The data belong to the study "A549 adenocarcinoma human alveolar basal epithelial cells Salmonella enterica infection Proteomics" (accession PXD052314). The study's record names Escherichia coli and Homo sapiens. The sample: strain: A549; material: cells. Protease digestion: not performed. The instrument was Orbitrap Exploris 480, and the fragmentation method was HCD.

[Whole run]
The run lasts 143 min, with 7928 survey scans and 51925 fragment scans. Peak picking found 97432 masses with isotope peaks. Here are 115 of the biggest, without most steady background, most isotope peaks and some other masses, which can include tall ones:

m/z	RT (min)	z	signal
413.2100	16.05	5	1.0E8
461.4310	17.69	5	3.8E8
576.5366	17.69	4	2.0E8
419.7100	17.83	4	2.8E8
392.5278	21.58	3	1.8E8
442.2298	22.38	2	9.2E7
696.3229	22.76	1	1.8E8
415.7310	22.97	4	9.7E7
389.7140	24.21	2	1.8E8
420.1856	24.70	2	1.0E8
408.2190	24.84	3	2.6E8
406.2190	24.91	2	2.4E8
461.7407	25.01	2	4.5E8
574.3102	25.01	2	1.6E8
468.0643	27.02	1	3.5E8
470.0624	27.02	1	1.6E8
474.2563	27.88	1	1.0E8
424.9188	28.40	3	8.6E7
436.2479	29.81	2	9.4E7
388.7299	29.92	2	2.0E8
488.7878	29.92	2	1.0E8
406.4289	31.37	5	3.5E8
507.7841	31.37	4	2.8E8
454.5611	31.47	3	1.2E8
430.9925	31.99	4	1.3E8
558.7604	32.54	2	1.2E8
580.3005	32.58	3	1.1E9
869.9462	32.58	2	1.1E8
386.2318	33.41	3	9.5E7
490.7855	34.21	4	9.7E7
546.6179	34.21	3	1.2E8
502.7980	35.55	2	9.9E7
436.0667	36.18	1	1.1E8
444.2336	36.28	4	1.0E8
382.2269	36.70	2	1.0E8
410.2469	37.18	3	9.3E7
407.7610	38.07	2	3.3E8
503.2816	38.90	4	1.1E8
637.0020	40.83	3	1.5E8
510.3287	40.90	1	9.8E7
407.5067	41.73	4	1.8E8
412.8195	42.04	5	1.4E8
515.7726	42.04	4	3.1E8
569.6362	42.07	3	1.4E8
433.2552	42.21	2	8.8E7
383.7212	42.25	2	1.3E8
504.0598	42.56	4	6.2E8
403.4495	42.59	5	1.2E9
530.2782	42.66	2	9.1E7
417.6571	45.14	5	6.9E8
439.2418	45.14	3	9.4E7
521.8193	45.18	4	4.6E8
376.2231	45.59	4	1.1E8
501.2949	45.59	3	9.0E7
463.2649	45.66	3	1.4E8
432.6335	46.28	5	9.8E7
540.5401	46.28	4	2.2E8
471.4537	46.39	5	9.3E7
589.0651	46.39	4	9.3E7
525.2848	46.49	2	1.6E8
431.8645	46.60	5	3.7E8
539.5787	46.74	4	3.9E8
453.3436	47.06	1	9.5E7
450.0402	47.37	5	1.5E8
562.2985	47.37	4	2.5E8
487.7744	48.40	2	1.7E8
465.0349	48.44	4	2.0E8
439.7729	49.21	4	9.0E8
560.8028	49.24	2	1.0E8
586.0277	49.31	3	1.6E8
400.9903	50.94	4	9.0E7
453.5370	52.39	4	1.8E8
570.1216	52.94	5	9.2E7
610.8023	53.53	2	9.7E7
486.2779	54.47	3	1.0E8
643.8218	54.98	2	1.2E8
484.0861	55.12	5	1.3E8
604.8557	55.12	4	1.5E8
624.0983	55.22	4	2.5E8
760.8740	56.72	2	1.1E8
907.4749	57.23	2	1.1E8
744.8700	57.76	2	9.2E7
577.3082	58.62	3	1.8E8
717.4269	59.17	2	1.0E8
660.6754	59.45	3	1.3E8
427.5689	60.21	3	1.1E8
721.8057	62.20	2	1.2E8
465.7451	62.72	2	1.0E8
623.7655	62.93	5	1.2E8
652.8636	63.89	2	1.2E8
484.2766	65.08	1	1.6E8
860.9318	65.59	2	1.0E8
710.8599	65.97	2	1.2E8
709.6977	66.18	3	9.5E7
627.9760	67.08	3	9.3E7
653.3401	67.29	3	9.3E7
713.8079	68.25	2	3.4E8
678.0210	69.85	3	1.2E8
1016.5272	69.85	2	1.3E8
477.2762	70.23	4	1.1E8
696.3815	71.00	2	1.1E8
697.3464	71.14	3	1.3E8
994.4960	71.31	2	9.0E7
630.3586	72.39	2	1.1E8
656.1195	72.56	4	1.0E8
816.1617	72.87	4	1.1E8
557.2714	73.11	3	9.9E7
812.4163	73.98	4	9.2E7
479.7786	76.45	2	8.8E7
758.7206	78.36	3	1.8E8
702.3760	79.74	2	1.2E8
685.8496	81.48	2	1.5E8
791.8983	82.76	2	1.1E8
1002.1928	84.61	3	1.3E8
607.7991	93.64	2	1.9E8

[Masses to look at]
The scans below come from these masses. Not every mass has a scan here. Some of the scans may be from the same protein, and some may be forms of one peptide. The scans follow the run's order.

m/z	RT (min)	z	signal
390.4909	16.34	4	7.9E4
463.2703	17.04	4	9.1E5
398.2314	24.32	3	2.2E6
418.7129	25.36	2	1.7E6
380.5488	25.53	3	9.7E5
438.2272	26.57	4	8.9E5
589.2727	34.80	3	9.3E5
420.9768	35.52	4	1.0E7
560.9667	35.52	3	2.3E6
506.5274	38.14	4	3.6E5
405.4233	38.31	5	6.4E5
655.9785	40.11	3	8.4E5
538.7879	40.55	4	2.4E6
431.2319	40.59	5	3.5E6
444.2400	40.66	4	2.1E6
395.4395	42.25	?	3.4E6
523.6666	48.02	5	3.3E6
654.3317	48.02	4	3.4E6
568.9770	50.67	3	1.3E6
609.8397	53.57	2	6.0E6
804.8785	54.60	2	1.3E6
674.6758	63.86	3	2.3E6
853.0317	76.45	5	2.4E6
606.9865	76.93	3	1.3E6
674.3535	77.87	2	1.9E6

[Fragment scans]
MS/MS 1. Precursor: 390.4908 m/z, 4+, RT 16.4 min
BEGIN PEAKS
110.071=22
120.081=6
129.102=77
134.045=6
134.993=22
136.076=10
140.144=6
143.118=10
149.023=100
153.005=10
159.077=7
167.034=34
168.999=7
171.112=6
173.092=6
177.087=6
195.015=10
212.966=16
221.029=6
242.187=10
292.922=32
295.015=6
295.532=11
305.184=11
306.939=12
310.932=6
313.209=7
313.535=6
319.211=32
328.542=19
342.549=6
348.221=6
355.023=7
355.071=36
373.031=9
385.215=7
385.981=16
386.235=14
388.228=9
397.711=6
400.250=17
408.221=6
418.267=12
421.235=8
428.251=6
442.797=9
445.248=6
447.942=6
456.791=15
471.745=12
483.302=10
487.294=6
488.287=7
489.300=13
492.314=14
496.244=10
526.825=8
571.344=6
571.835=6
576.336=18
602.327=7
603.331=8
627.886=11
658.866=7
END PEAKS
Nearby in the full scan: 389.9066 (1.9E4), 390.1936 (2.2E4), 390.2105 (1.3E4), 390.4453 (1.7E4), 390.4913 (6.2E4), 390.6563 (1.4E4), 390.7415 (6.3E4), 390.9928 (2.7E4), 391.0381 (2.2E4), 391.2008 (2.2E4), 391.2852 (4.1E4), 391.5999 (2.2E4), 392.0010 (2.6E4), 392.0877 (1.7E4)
Putative IDs:
1. RRTKKELASALKSA [99%]
From: Annexin A2 (ANXA2, P07355) (or a close relative)
Interpreted peaks:
159.08: y2-H2O
177.09: y2
305.18: y3
313.21: b2
328.54: b8+++
386.24: p-NH3++++
400.25: b6++
418.27: y4
445.25: y9++
456.79: b7++
483.30: b8-H2O++
489.30: y5
492.31: b8++
526.83: b9-H2O++
571.34: b10++
576.34: y6
627.89: b11++

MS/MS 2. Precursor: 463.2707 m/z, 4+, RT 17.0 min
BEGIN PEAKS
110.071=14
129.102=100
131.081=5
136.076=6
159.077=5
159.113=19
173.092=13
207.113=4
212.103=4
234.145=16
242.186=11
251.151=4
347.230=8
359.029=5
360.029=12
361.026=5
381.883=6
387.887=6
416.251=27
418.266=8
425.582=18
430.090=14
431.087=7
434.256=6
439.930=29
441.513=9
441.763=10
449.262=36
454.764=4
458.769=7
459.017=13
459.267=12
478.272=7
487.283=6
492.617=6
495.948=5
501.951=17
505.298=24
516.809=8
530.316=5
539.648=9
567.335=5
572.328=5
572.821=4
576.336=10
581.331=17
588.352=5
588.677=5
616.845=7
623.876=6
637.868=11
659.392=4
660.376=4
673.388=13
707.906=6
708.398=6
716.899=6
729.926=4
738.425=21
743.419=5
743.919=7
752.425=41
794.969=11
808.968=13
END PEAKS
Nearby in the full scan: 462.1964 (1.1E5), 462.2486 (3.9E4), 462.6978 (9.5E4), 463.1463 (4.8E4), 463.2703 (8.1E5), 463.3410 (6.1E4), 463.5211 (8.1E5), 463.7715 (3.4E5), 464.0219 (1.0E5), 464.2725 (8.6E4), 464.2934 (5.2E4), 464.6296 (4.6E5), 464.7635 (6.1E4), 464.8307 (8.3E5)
Putative IDs:
1. AYQRRTKKELASALKS [99%]
From: Annexin A2 (ANXA2, P07355)
Interpreted peaks:
131.08: AS-CO internal
136.08: imm Y
159.08: AS internal
207.11: a2
234.15: y2
242.19: LK internal
347.23: y3
387.89: b9+++
418.27: y4
425.58: b10+++
449.26: b11+++
458.77: p-H2O++++
459.02: p-NH3++++
459.27: p-NH3++++ iso1
478.27: b12+++
487.28: y5-H2O
501.95: b13+++
505.30: y5
516.81: b8++
539.65: b14+++
572.33: b9-H2O++
572.82: b9-NH3++
576.34: y6
581.33: b9++
588.35: y11++
637.87: b10++
673.39: b11++
707.91: b12-H2O++
708.40: b12-NH3++
716.90: b12++
743.42: b13-H2O++
743.92: b13-NH3++
752.43: b13++
808.97: b14++

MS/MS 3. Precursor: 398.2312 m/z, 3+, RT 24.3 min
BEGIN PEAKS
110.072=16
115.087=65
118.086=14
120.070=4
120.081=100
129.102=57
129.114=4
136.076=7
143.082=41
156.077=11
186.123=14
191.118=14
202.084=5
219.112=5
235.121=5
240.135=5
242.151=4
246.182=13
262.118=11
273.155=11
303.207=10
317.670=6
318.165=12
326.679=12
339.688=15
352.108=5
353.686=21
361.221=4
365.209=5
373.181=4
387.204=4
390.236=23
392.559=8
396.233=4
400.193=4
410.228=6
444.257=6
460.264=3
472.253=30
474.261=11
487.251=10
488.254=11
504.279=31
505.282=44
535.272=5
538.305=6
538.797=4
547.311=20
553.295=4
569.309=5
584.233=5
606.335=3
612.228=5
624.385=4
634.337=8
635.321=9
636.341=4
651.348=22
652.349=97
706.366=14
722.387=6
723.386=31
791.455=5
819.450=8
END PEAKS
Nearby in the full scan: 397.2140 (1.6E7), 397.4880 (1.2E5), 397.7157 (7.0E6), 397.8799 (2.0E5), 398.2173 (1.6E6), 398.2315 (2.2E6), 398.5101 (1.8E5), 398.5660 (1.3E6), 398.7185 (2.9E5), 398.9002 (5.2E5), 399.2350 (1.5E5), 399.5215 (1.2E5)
Putative IDs:
1. ERSVPHLQKV [99%]
From: Annexin A2 (ANXA2, P07355) (or a close relative)
Interpreted peaks:
110.07: imm H
118.09: y1
129.11: imm R
246.18: y2
353.69: b6++
361.22: y6++
373.18: b3
392.56: p-NH3+++
410.23: b7++
444.26: a4
472.25: b4
474.26: b8++
538.31: b9++
569.31: b5
624.39: y5
706.37: b6
791.46: a7
819.45: b7

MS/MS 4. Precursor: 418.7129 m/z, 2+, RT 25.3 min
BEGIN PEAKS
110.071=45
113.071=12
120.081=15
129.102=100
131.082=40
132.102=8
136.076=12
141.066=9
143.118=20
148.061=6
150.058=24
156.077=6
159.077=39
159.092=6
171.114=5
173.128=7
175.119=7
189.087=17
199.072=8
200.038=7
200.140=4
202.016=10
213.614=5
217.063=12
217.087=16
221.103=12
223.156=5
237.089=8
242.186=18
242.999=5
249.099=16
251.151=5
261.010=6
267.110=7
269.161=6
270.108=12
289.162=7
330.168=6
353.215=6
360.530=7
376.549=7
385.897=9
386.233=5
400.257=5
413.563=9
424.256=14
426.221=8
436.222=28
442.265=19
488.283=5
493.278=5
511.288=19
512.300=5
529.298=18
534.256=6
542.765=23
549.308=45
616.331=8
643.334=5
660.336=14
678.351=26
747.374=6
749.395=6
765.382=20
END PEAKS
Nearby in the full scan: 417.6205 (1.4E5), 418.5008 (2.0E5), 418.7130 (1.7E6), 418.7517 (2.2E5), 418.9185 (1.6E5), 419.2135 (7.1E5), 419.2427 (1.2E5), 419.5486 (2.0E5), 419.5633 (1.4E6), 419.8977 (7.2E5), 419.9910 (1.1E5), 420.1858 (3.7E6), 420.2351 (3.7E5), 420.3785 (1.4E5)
Putative IDs:
1. ASELKASM [99%]
From: Annexin A2 (ANXA2, P07355) (or a close relative)
Interpreted peaks:
131.08: a2
141.07: b2-H2O
150.06: y1
159.08: b2
237.09: y2
270.11: b3-H2O
330.17: SEL internal
400.26: LKAS internal
436.22: y4
442.27: ELKA internal
511.29: b5-H2O
529.30: b5
549.31: y5
660.34: y6-H2O
678.35: y6
747.37: y7-H2O
765.38: y7

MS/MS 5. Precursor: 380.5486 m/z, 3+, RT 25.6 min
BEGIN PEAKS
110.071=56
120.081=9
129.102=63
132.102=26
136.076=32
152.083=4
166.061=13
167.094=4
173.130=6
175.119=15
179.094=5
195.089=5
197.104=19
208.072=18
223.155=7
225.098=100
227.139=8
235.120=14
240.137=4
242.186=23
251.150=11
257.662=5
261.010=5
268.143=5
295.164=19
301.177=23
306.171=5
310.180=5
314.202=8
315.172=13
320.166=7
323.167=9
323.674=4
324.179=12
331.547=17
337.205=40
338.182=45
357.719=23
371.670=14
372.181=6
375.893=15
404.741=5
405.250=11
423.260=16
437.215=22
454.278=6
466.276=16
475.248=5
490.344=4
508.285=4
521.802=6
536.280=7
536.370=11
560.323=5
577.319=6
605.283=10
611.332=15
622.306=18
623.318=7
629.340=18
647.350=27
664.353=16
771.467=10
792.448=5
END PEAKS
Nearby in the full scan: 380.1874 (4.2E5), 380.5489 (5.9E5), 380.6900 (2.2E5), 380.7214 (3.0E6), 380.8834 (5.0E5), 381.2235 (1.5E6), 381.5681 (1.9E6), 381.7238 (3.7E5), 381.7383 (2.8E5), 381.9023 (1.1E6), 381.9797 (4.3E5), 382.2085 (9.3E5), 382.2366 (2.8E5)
Putative IDs:
1. PHLQKVFDR [85%]
From: Annexin A2 (ANXA2, P07355) (or a close relative)
Interpreted peaks:
110.07: imm H
120.08: imm F
175.12: y1
235.12: b2
324.18: y5-NH3++
437.22: y3
521.80: y8++
536.28: y4
647.35: y5-NH3
792.45: y6

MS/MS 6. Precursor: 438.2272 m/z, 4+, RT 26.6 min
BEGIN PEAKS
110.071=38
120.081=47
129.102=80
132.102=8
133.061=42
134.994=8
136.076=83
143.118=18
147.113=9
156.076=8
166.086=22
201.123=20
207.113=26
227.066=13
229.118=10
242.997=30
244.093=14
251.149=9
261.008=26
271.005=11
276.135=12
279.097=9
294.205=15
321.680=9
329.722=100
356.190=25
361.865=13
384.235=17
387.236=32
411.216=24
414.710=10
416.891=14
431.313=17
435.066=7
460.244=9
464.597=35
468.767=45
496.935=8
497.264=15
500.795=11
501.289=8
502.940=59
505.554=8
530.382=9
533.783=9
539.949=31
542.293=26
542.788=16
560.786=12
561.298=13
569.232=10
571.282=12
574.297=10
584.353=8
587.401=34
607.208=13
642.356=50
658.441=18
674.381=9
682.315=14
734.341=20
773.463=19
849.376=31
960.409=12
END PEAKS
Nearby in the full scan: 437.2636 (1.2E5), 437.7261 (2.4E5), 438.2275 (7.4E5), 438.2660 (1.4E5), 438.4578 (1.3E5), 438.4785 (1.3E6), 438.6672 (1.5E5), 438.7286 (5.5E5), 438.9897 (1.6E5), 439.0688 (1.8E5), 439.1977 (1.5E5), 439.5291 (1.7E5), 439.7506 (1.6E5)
Putative IDs:
1. DQDARDLYDAGVKRK [99%]
From: Annexin A2 (ANXA2, P07355)
Interpreted peaks:
129.10: y1-H2O
136.08: imm Y
147.11: y1
227.07: b2-NH3
244.09: b2
294.21: y5++
329.72: y6++
387.24: y7++
431.31: y3
464.60: y12+++
468.77: y8++
502.94: y13+++
530.38: y4
569.23: b5-NH3
587.40: y5
658.44: y6
773.46: y7
960.41: b8-NH3

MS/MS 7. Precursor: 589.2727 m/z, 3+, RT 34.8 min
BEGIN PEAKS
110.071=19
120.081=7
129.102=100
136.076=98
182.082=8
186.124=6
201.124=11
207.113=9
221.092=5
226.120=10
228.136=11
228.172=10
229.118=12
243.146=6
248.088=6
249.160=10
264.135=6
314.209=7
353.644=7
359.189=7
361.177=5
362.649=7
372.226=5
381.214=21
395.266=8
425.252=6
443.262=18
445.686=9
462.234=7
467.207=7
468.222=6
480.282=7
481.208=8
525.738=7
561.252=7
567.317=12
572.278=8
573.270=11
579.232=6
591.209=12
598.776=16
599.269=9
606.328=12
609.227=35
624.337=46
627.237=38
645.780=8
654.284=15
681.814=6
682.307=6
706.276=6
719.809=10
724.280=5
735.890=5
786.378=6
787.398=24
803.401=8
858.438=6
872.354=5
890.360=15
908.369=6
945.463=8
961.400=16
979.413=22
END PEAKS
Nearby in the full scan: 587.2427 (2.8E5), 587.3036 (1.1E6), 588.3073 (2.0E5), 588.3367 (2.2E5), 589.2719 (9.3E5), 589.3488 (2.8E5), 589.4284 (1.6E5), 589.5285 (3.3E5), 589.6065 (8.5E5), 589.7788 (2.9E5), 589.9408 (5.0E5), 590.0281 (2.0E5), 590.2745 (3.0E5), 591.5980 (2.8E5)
Putative IDs:
1. EGDHSTPPSAYGSVKAY [99%]
From: Annexin A2 (ANXA2, P07355) (or a close relative)
Interpreted peaks:
110.07: imm H
136.08: imm Y
182.08: y1
221.09: YG internal
228.17: VK internal
353.64: b7-H2O++
362.65: b7++
372.23: GSVK internal
381.21: y3
445.69: b9-H2O++
480.28: y4
481.21: b10-H2O++
567.32: y5
573.27: PPSAYG internal
606.33: y6-H2O
609.23: b6-H2O
624.34: y6
627.24: b6
706.28: b7-H2O
787.40: y7
858.44: y8
890.36: b9-H2O
908.37: b9
945.46: y9
961.40: b10-H2O
979.41: b10

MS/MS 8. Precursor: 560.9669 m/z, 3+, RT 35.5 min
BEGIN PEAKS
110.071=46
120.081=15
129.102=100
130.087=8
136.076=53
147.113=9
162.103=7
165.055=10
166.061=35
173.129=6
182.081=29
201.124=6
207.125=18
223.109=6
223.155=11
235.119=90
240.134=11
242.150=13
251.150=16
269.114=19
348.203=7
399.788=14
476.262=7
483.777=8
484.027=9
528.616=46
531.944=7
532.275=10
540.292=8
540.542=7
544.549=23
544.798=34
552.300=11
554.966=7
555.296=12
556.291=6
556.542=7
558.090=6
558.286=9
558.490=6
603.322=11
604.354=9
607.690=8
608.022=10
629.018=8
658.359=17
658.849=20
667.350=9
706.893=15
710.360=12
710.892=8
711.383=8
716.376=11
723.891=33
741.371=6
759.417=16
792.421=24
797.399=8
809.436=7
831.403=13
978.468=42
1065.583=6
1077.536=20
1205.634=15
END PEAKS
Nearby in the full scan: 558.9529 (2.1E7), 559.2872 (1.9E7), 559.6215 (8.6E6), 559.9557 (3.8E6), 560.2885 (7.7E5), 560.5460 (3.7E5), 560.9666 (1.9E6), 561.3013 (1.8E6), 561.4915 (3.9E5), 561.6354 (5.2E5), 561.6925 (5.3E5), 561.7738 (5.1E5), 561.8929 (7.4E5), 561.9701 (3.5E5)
Relative to scan 5, the neutral mass is about 541.25 Da heavier. Recurring here: scan 5's b2. Shifted by that mass, divided by the ion's charge: that scan's y1 to 716.38 (y5 here), y3 to 978.47 (y7 here), y4 to 1077.54 (y8 here), y8++ to 792.42 (y12++ here).
Putative IDs:
1. PHLQKVFDRYKSY [99%]
From: Annexin A2 (ANXA2, P07355) (or a close relative)
Interpreted peaks:
110.07: imm H
120.08: imm F
136.08: imm Y
182.08: y1
207.13: a2
223.16: HL-CO internal
235.12: b2
242.15: LQ internal
251.15: HL internal
269.11: y2
348.20: b3
476.26: b4
528.62: y12+++
554.97: p-H2O+++
555.30: p-NH3+++
603.32: y9++
604.35: b5
667.35: y10++
706.89: b11++
716.38: y5
723.89: y11++
792.42: y12++
831.40: y6
978.47: y7
1077.54: y8
1205.63: y9

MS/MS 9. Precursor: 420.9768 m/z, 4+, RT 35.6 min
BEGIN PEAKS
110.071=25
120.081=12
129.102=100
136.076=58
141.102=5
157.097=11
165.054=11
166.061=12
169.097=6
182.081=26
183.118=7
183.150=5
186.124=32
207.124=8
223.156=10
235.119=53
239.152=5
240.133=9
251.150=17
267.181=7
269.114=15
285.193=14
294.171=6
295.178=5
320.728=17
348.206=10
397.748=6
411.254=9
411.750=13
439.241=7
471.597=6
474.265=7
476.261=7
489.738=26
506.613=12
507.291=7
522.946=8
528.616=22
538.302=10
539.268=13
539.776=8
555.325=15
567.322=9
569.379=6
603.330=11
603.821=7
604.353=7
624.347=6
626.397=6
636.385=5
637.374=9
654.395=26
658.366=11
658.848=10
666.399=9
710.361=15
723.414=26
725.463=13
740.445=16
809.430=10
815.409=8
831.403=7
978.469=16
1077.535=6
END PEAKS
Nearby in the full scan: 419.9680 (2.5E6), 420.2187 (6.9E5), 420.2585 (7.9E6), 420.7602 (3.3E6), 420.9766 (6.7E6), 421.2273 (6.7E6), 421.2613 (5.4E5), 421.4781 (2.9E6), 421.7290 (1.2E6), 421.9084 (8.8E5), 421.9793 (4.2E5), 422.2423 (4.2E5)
Same neutral mass as scan 8, in a different charge state and at about the same time. The peaks in common include that scan's b4, b5, y1, y2, y6, y7, y8 and y12+++.
Putative IDs:
1. PHLQKVFDRYKSY [99%]
From: Annexin A2 (ANXA2, P07355) (or a close relative)
Interpreted peaks:
110.07: imm H
120.08: imm F
136.08: imm Y
182.08: y1
207.12: a2
235.12: b2
269.11: y2
294.17: b5-NH3++
348.21: b3
471.60: b11+++
474.27: b8-H2O++
476.26: b4
489.74: y7++
528.62: y12+++
539.27: y8++
604.35: b5
831.40: y6
978.47: y7
1077.54: y8

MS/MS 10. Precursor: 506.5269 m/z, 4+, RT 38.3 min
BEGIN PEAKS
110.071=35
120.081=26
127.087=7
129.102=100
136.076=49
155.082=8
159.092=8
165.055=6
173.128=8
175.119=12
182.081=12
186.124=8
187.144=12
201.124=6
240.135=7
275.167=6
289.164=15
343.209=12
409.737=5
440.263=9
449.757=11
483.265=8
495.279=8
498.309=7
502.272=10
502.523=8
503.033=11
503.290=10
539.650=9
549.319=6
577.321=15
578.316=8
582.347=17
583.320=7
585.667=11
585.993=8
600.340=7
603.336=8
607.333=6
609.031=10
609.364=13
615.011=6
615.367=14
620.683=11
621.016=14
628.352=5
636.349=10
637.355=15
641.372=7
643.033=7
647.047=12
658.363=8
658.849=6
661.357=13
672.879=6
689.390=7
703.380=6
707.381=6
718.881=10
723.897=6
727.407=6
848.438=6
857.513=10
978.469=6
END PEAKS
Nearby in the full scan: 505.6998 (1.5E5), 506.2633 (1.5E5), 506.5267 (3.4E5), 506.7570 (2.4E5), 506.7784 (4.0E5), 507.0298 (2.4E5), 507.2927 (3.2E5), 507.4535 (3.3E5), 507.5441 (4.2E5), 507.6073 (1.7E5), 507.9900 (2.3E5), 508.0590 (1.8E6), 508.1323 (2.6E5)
Relative to scan 8, this peptide measures about 342.20 Da heavier. The peaks in common include that scan's y1, y7 and y11++. Shifted by that mass: that scan's b2 to 577.32 (b5 here).
Putative IDs:
1. RSVPHLQKVFDRYKSY [90%]
From: Annexin A2 (ANXA2, P07355) (or a close relative)
Interpreted peaks:
110.07: imm H
120.08: imm F
136.08: imm Y
182.08: y1
289.16: b5++
343.21: b3
409.74: b7++
440.26: b4
502.27: p-NH3++++
502.52: p-NH3++++ iso1
577.32: b5
585.67: b14+++
723.90: y11++
978.47: y7

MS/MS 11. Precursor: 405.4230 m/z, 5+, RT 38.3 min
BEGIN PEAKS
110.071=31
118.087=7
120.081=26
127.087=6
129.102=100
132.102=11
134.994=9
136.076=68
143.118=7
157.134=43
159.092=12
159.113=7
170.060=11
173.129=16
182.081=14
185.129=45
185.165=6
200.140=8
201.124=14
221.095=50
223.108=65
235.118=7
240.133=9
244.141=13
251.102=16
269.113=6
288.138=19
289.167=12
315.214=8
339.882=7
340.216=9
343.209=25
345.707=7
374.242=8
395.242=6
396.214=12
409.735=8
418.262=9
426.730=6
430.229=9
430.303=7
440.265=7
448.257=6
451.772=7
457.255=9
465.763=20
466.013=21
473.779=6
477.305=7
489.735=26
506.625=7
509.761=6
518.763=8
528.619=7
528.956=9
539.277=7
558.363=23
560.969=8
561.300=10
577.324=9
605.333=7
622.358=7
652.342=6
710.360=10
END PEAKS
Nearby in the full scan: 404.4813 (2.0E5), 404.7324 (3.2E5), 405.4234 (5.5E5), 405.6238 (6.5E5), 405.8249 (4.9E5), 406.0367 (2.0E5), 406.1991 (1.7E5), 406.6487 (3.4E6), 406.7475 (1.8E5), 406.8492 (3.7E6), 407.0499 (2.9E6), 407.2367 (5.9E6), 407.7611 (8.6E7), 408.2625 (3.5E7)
Same neutral mass as scan 10, in a different charge state and at about the same time. The peaks in common include that scan's b3, b4, b5, b5++, b7++ and y1.
Putative IDs:
1. RSVPHLQKVFDRYKSY [99%]
From: Annexin A2 (ANXA2, P07355) (or a close relative)
Interpreted peaks:
110.07: imm H
120.08: imm F
136.08: imm Y
182.08: y1
244.14: b2
251.10: y2-H2O
269.11: y2
289.17: b5++
315.21: a3
343.21: b3
345.71: b6++
409.74: b7++
440.27: b4
473.78: b8++
489.74: y7++
528.62: y12+++
528.96: y12+++ iso1
539.28: y8++
560.97: y13+++
561.30: y13+++ iso1
577.32: b5

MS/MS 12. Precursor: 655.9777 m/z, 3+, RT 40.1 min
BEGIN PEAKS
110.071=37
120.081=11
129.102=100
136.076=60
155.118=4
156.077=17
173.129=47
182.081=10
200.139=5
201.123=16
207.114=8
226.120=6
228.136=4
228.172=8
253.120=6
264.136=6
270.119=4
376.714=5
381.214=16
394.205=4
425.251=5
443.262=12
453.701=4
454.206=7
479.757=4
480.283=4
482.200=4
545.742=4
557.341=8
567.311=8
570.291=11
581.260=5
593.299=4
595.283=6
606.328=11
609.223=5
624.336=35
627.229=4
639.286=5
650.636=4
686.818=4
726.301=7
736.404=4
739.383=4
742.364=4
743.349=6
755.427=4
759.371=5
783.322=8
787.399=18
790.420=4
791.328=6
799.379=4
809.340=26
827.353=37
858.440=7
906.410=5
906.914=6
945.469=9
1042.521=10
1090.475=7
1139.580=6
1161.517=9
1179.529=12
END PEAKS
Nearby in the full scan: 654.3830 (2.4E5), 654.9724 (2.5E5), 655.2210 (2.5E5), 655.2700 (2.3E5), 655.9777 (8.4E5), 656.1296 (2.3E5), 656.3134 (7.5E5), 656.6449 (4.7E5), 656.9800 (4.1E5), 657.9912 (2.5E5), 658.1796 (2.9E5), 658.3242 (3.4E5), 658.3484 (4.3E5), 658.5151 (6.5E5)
Compared with scan 7, the neutral mass is about 200.12 Da heavier. The peaks in common include scan 7's y1, y3, y4, y5, y6, y7, y8 and y9. Shifted by that mass: that scan's b6 to 827.35 (b8 here), b10 to 1179.53 (b12 here).
Putative IDs:
1. SLEGDHSTPPSAYGSVKAY [99%]
From: Annexin A2 (ANXA2, P07355) (or a close relative)
Interpreted peaks:
110.07: imm H
136.08: imm Y
173.13: a2
182.08: y1
200.14: KA internal
201.12: b2
228.17: VK internal
253.12: y2
381.21: y3
394.21: y7++
453.70: b9-H2O++
480.28: y4
545.74: b11-H2O++
567.31: y5
570.29: y11++
581.26: b12-H2O++
606.33: y6-H2O
624.34: y6
726.30: b7
787.40: y7
809.34: b8-H2O
827.35: b8
858.44: y8
945.47: y9
1042.52: y10
1090.48: b11-H2O
1139.58: y11
1161.52: b12-H2O
1179.53: b12

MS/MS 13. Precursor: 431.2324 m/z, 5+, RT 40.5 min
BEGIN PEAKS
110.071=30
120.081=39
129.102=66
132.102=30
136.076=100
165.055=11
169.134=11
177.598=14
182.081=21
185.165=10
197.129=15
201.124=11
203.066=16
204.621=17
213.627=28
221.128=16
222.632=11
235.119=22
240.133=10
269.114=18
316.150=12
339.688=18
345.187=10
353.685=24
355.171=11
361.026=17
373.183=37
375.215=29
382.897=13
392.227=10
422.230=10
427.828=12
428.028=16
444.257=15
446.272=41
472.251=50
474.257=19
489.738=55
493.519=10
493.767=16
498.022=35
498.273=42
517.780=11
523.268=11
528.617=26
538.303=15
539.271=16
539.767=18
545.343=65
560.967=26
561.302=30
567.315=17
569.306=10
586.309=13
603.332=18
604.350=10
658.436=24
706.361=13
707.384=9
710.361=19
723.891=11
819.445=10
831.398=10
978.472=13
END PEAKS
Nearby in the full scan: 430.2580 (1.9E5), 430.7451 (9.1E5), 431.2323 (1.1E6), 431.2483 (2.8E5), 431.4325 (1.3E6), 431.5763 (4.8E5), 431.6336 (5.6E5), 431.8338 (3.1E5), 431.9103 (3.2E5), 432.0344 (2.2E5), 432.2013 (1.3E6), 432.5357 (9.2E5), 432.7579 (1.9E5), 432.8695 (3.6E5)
Against scan 11, this peptide measures about 129.05 Da heavier. The peaks in common include scan 11's y1, y2, y7++, y8++, y12+++ and y13+++. Moved by the same mass, divided by the ion's charge: scan 11's b2 to 373.18 (b3 here), b3 to 472.25 (b4 here), b4 to 569.31 (b5 here), b5 to 706.36 (b6 here), b5++ to 353.69 (b6++ here).
Putative IDs:
1. ERSVPHLQKVFDRYKSY [98%]
From: Annexin A2 (ANXA2, P07355) (or a close relative)
Interpreted peaks:
110.07: imm H
120.08: imm F
136.08: imm Y
169.13: VP-CO internal
182.08: y1
197.13: VP internal
235.12: PH internal
269.11: y2
345.19: a3
353.69: b6++
355.17: b3-H2O
373.18: b3
392.23: b10+++
427.83: p-NH3^5
428.03: p-NH3^5 iso1
444.26: a4
472.25: b4
474.26: b8++
489.74: y7++
528.62: y12+++
538.30: b9++
539.27: y8++
560.97: y13+++
561.30: y13+++ iso1
569.31: b5
706.36: b6
723.89: y11++
819.45: b7
831.40: y6
978.47: y7

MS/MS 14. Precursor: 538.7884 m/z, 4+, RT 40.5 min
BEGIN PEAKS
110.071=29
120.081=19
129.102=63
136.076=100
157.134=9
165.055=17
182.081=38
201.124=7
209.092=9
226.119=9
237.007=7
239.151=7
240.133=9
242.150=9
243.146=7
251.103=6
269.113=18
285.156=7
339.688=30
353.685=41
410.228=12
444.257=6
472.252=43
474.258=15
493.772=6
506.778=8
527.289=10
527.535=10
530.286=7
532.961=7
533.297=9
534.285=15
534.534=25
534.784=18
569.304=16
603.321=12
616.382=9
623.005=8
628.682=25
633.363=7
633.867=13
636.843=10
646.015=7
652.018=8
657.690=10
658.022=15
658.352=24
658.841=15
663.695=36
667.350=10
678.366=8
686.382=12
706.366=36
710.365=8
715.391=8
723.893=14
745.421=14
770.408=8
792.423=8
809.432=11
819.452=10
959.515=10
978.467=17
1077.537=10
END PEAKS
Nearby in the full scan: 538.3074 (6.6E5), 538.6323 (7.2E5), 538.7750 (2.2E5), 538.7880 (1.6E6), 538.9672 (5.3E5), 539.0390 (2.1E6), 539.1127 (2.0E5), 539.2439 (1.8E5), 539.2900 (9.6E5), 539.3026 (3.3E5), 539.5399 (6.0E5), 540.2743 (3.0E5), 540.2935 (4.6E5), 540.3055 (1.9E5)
Same neutral mass as scan 13, at another charge and at about the same time. Recurring here: that scan's b6, b6++, b7, b8++, y1, y2, y7 and y11++.
Putative IDs:
1. ERSVPHLQKVFDRYKSY [99%]
From: Annexin A2 (ANXA2, P07355) (or a close relative)
Interpreted peaks:
110.07: imm H
120.08: imm F
136.08: imm Y
182.08: y1
242.15: LQ internal
251.10: y2-H2O
269.11: y2
285.16: b5++
353.69: b6++
410.23: b7++
444.26: a4
472.25: b4
474.26: b8++
534.29: p-H2O++++
534.53: p-NH3++++
534.78: p-NH3++++ iso1
569.30: b5
603.32: y9++
623.01: y15+++
628.68: b15+++
657.69: b16+++
658.02: b16+++ iso1
658.35: y10-H2O++
658.84: y10-NH3++
667.35: y10++
678.37: a6
706.37: b6
723.89: y11++
792.42: y12++
819.45: b7
978.47: y7
1077.54: y8

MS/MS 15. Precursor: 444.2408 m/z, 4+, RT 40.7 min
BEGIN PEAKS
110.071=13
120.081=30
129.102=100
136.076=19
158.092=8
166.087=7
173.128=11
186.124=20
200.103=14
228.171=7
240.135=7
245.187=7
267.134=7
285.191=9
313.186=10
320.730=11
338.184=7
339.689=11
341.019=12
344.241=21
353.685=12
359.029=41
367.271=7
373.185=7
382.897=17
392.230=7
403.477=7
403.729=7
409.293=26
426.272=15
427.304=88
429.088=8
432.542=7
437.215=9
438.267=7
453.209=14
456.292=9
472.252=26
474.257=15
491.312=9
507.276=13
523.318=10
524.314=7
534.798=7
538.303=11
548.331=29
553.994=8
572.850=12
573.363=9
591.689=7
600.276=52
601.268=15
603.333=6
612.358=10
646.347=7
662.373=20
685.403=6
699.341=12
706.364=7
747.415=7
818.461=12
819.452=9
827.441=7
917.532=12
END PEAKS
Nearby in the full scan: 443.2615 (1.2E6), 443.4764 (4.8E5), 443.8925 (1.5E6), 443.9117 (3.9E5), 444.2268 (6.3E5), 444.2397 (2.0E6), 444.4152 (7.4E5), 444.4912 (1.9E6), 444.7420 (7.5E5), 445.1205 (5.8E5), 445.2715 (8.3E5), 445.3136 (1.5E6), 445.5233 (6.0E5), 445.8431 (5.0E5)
Against scan 14, the neutral mass is about 378.19 Da lighter. Shared peaks include scan 14's b4, b6, b6++, b7 and b8++. Moved by the same mass, divided by the ion's charge: that scan's y7 to 600.28 (y4 here), y8 to 699.34 (y5 here), y11++ to 534.80 (y8++ here), y12++ to 603.33 (y9++ here).
Putative IDs:
1. ERSVPHLQKVFDRY [99%]
From: Annexin A2 (ANXA2, P07355) (or a close relative)
Interpreted peaks:
110.07: imm H
120.08: imm F
136.08: imm Y
338.18: y2
353.69: b6++
373.19: b3
392.23: b10+++
453.21: y3
472.25: b4
474.26: b8++
534.80: y8++
538.30: b9++
600.28: y4
603.33: y9++
699.34: y5
706.36: b6
819.45: b7
827.44: y6

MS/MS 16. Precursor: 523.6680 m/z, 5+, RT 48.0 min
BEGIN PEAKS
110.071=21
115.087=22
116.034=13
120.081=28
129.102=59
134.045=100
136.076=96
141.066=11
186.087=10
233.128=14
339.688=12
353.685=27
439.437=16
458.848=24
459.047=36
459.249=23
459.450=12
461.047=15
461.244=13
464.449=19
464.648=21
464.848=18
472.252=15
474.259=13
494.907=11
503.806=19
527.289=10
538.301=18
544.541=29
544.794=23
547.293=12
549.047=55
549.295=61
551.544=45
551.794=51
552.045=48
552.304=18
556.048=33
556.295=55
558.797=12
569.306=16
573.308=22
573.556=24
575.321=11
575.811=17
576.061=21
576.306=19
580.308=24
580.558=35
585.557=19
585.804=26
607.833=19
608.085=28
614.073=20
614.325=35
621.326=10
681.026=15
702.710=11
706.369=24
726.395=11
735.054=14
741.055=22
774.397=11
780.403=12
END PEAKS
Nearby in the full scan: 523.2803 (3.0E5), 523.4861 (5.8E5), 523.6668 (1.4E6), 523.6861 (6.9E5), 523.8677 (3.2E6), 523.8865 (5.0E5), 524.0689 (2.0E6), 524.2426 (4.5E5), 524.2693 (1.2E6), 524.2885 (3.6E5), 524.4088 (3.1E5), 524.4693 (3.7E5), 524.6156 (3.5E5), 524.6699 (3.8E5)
Relative to scan 13, this peptide measures about 462.18 Da heavier. The peaks in common include scan 13's b4, b5, b6, b6++, b8++ and b9++.
Putative IDs:
1. ERSVPHLQKVFDRYKSYSPYD [90%]
From: Annexin A2 (ANXA2, P07355) (or a close relative)
Interpreted peaks:
110.07: imm H
116.03: y1-H2O
120.08: imm F
134.05: y1
136.08: imm Y
353.69: b6++
472.25: b4
474.26: b8++
538.30: b9++
569.31: b5
706.37: b6
741.06: b18+++

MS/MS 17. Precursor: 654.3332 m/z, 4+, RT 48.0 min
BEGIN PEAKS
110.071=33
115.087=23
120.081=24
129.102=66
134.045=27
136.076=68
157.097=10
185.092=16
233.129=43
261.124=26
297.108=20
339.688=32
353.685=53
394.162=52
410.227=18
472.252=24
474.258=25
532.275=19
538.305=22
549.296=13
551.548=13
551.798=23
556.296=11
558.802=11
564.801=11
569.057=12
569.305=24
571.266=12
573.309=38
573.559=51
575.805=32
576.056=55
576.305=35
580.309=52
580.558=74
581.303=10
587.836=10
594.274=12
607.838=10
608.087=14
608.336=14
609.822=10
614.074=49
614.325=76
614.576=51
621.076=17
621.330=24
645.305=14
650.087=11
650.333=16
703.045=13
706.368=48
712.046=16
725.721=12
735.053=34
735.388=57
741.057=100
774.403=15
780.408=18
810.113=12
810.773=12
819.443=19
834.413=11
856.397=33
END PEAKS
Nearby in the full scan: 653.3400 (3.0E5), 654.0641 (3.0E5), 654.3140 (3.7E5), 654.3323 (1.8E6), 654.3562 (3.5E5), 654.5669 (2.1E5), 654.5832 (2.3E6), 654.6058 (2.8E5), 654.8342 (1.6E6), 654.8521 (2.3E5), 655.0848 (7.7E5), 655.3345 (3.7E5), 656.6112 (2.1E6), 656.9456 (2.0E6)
Same neutral mass as scan 16, in a different charge state and at about the same time. Recurring here: scan 16's b4, b5, b6, b6++, b8++, b9++, b18+++ and y1.
Putative IDs:
1. ERSVPHLQKVFDRYKSYSPYD [99%]
From: Annexin A2 (ANXA2, P07355) (or a close relative)
Interpreted peaks:
110.07: imm H
120.08: imm F
134.05: y1
136.08: imm Y
297.11: y2
353.69: b6++
394.16: y3
410.23: b7++
472.25: b4
474.26: b8++
538.31: b9++
569.31: b5
587.84: b10++
706.37: b6
712.05: b17+++
741.06: b18+++
819.44: b7
834.41: y13++

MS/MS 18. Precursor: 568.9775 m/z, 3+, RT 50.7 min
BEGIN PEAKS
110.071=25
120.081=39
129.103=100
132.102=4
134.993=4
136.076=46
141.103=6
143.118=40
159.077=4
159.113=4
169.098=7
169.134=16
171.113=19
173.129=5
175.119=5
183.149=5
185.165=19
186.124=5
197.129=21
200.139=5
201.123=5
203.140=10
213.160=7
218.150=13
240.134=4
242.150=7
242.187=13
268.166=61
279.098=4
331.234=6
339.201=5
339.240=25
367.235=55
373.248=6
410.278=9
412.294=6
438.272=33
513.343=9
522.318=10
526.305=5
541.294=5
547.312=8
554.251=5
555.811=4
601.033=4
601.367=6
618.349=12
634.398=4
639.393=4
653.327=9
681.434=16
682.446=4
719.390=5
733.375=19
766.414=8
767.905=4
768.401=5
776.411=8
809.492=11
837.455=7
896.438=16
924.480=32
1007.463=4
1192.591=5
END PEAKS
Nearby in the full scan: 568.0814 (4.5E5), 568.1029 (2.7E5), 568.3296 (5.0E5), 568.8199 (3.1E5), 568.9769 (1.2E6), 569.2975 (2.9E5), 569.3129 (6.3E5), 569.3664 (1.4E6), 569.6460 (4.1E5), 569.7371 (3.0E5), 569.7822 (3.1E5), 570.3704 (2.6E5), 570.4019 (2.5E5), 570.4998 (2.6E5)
Putative IDs:
1. GLLKTPAQYDASELKA [99%]
From: Annexin A2 (ANXA2, P07355) (or a close relative)
Interpreted peaks:
136.08: imm Y
143.12: a2
171.11: b2
200.14: y2-H2O
201.12: y2-NH3
218.15: y2
331.23: y3
412.29: b4
513.34: b5
547.31: y5
618.35: y6
681.43: b7
733.38: y7
767.91: y14++
768.40: y14++ iso1
809.49: b8
896.44: y8
1007.46: y9-NH3
1192.59: y11

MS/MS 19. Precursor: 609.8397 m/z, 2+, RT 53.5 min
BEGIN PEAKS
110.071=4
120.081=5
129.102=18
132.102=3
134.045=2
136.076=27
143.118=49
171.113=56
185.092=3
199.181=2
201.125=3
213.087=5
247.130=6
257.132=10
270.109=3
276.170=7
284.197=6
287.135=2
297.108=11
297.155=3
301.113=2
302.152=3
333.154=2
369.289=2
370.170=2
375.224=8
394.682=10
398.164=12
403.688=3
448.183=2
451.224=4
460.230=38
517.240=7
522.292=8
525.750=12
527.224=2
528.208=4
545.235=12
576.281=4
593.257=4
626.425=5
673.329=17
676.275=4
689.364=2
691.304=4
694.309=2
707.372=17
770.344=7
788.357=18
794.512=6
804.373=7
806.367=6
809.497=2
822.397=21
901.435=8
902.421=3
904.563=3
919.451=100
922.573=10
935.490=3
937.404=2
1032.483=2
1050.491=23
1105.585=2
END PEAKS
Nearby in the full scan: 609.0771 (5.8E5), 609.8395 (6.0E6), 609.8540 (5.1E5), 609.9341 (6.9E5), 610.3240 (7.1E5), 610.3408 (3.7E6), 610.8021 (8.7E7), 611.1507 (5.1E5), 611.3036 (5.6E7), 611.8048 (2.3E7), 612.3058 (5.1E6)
Putative IDs:
1. LGLLKTPAQYD [99%]
From: Annexin A2 (ANXA2, P07355) (or a close relative)
Interpreted peaks:
134.05: y1
136.08: imm Y
143.12: a2
171.11: b2
284.20: b3
297.11: y2
297.16: PAQ internal
593.26: y5
626.43: b6
694.31: y6
794.51: b8
822.40: y7
904.56: b9-H2O
922.57: b9
935.49: y8
1105.59: y10
Looks chimeric with: AVMPDGQFKDI, charge 2, m/z 610.80; its peaks: y1 132.10, y2 247.13, b3 302.15, y3 375.22, y4 522.29, y6 707.37, y8 919.45, y9 1050.49

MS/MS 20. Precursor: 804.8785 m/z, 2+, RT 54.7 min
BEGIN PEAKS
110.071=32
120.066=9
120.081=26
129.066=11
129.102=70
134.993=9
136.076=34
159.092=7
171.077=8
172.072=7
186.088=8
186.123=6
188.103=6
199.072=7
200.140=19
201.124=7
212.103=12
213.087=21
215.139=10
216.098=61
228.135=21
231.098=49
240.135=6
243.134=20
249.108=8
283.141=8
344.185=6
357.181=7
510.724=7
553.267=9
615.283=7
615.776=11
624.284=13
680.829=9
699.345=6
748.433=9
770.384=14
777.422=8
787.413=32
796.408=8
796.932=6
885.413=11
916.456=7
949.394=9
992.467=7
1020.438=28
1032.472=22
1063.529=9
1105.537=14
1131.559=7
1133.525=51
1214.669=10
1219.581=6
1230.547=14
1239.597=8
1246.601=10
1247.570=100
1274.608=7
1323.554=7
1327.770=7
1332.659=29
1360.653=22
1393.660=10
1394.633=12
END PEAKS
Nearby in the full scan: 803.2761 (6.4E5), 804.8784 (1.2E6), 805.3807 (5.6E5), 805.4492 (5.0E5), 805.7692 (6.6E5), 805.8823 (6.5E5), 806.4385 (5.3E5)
Putative IDs:
1. TNFDAERDALNIET [99%]
From: Annexin A2 (ANXA2, P07355) (or a close relative)
Interpreted peaks:
120.07: y1
120.08: imm F
188.10: a2
199.07: b2-NH3
200.14: LN-CO internal
215.14: IE-CO internal
216.10: b2
228.14: LN internal
231.10: y2-H2O
243.13: IE internal
249.11: y2
344.19: y3-H2O
510.72: b9++
615.28: b11-H2O++
615.78: b11-NH3++
624.28: b11++
680.83: b12++
949.39: b8
1020.44: b9
1131.56: y10
1133.53: b10
1230.55: b11-NH3
1246.60: y11
1247.57: b11
1332.66: a12
1360.65: b12
1393.66: y12

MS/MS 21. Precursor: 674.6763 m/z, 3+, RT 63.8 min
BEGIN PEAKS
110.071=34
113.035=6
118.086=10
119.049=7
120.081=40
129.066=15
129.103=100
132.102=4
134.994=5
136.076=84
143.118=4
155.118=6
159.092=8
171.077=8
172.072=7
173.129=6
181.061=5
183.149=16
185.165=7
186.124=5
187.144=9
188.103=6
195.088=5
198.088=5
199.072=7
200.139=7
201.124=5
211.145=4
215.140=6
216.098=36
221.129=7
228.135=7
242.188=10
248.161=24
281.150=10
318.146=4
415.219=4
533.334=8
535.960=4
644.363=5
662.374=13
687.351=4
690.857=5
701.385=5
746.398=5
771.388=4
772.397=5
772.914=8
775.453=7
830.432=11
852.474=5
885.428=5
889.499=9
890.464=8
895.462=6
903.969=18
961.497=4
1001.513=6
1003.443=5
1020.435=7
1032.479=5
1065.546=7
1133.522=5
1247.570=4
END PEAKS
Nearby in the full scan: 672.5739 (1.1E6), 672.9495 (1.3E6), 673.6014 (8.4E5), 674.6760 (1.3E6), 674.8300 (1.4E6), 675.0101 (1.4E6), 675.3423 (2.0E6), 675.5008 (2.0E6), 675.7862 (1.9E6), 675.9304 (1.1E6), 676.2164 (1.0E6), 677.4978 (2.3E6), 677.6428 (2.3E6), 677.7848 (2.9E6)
Relative to scan 20, the neutral mass is about 413.26 Da heavier. Recurring here: scan 20's b2, b9, b10 and b11. Moved by the same mass: that scan's y1 to 533.33 (y5 here), y2 to 662.37 (y6 here).
Putative IDs:
1. TNFDAERDALNIETAIKT [99%]
From: Annexin A2 (ANXA2, P07355) (or a close relative)
Interpreted peaks:
120.08: imm F
188.10: a2
198.09: b2-H2O
199.07: b2-NH3
216.10: b2
248.16: y2
415.22: IETA internal
533.33: y5
644.36: y6-H2O
662.37: y6
772.91: y14++
775.45: y7
830.43: y15++
889.50: y8
895.46: y16-NH3++
903.97: y16++
1020.44: b9
1133.52: b10
1247.57: b11

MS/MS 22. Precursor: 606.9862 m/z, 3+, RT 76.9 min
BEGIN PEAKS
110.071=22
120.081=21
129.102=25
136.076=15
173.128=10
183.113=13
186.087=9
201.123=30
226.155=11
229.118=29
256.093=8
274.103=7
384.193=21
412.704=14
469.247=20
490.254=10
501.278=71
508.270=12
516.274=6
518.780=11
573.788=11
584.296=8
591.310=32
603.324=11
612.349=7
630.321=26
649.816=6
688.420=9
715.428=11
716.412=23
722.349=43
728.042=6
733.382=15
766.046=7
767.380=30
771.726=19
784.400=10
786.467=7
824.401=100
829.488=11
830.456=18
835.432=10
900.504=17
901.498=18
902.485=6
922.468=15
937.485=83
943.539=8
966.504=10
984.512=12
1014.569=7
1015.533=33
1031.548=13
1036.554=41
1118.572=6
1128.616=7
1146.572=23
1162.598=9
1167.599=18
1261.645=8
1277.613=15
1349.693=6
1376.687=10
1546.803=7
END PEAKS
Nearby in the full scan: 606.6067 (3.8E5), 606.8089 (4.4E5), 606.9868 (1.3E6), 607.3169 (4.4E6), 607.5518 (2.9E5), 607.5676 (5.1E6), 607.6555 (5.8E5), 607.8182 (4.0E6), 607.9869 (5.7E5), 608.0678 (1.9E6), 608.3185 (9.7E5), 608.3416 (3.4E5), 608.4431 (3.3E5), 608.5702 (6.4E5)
Putative IDs:
1. GTDVPKWISIMTERSV [90%]
From: Annexin A2 (ANXA2, P07355) (or a close relative)
Interpreted peaks:
256.09: b3-H2O
274.10: b3
384.19: b7-NH3++
490.25: y4
591.31: y5
722.35: y6
767.38: b7-NH3
784.40: b7
835.43: y7
922.47: y8
966.50: b9-H2O
984.51: b9
Looks chimeric with: IDAFRLINANMMVLGHEPRQT, charge 4, m/z 607.32; its peaks: b2 229.12, y4 501.28, b5 603.32, y5 630.32, b6 716.41, y7 824.40, b7 829.49, y8 937.49, b8 943.54, b9 1014.57, y9 1036.55, b10 1128.62, y10 1167.60

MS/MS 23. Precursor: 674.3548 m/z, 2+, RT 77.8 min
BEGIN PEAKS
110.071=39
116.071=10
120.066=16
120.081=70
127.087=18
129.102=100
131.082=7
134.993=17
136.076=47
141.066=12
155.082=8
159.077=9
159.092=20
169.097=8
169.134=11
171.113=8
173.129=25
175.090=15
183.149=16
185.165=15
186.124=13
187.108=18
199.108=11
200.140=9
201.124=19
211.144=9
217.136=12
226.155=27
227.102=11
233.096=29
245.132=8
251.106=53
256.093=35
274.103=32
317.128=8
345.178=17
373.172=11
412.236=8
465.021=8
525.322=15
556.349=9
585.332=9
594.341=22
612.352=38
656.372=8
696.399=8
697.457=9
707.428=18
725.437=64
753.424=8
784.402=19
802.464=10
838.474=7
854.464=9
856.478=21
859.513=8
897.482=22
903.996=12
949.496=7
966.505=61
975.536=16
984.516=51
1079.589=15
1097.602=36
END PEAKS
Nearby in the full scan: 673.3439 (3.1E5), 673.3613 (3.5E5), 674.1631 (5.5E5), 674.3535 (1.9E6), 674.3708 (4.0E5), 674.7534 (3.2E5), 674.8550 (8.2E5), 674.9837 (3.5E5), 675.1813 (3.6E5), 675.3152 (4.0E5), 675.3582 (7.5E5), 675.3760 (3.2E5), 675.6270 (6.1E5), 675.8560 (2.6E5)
Against scan 22, the neutral mass is about 471.24 Da lighter. Recurring here: that scan's b3, b7 and b9. Shifted by that mass: that scan's y5 to 120.07 (y1 here), y6 to 251.11 (y2 here).
Putative IDs:
1. GTDVPKWISIMT [98%]
From: Annexin A2 (ANXA2, P07355) (or a close relative)
Interpreted peaks:
120.07: y1
131.08: a2
141.07: b2-H2O
159.08: b2
159.09: imm W
233.10: y2-H2O
251.11: y2
256.09: b3-H2O
274.10: b3
345.18: a4
373.17: b4
412.24: PKW internal
525.32: PKWI internal
612.35: PKWIS internal
725.44: PKWISI internal
784.40: b7
897.48: b8
966.51: b9-H2O
975.54: y8
984.52: b9
1079.59: b10-H2O
1097.60: b10

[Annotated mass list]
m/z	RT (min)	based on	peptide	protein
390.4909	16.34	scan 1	RRTKKELASALKSA	ANXA2 (or a close relative)
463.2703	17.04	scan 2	AYQRRTKKELASALKS	ANXA2
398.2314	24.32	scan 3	ERSVPHLQKV	ANXA2 (or a close relative)
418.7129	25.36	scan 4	ASELKASM	ANXA2 (or a close relative)
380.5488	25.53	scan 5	PHLQKVFDR	ANXA2 (or a close relative)
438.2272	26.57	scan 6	DQDARDLYDAGVKRK	ANXA2
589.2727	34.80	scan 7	EGDHSTPPSAYGSVKAY	ANXA2 (or a close relative)
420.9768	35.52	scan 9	PHLQKVFDRYKSY	ANXA2 (or a close relative)
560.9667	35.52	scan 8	PHLQKVFDRYKSY	ANXA2 (or a close relative)
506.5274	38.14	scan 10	RSVPHLQKVFDRYKSY	ANXA2 (or a close relative)
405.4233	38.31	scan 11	RSVPHLQKVFDRYKSY	ANXA2 (or a close relative)
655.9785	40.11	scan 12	SLEGDHSTPPSAYGSVKAY	ANXA2 (or a close relative)
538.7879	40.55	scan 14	ERSVPHLQKVFDRYKSY	ANXA2 (or a close relative)
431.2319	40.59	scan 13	ERSVPHLQKVFDRYKSY	ANXA2 (or a close relative)
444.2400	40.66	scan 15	ERSVPHLQKVFDRY	ANXA2 (or a close relative)
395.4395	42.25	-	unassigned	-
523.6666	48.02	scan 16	ERSVPHLQKVFDRYKSYSPYD	ANXA2 (or a close relative)
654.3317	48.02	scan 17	ERSVPHLQKVFDRYKSYSPYD	ANXA2 (or a close relative)
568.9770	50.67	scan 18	GLLKTPAQYDASELKA	ANXA2 (or a close relative)
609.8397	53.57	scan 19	LGLLKTPAQYD	ANXA2 (or a close relative)
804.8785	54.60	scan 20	TNFDAERDALNIET	ANXA2 (or a close relative)
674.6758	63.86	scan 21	TNFDAERDALNIETAIKT	ANXA2 (or a close relative)
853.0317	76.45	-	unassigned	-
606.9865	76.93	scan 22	GTDVPKWISIMTERSV	ANXA2 (or a close relative)
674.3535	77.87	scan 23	GTDVPKWISIMT	ANXA2 (or a close relative)

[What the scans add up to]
- Scans 1, 2, 3, 4, 5, 6, 7, 8, 9, 10, 11, 12, 13, 14, 15, 16, 17, 18, 19, 20, 21, 22 and 23: 19 peptides of Annexin A2 (ANXA2, P07355). These scans cover residues 12-48, 74-90, 100-118 and 192-239 of its 339 residues. 17 of the peptides could also come from a close relative.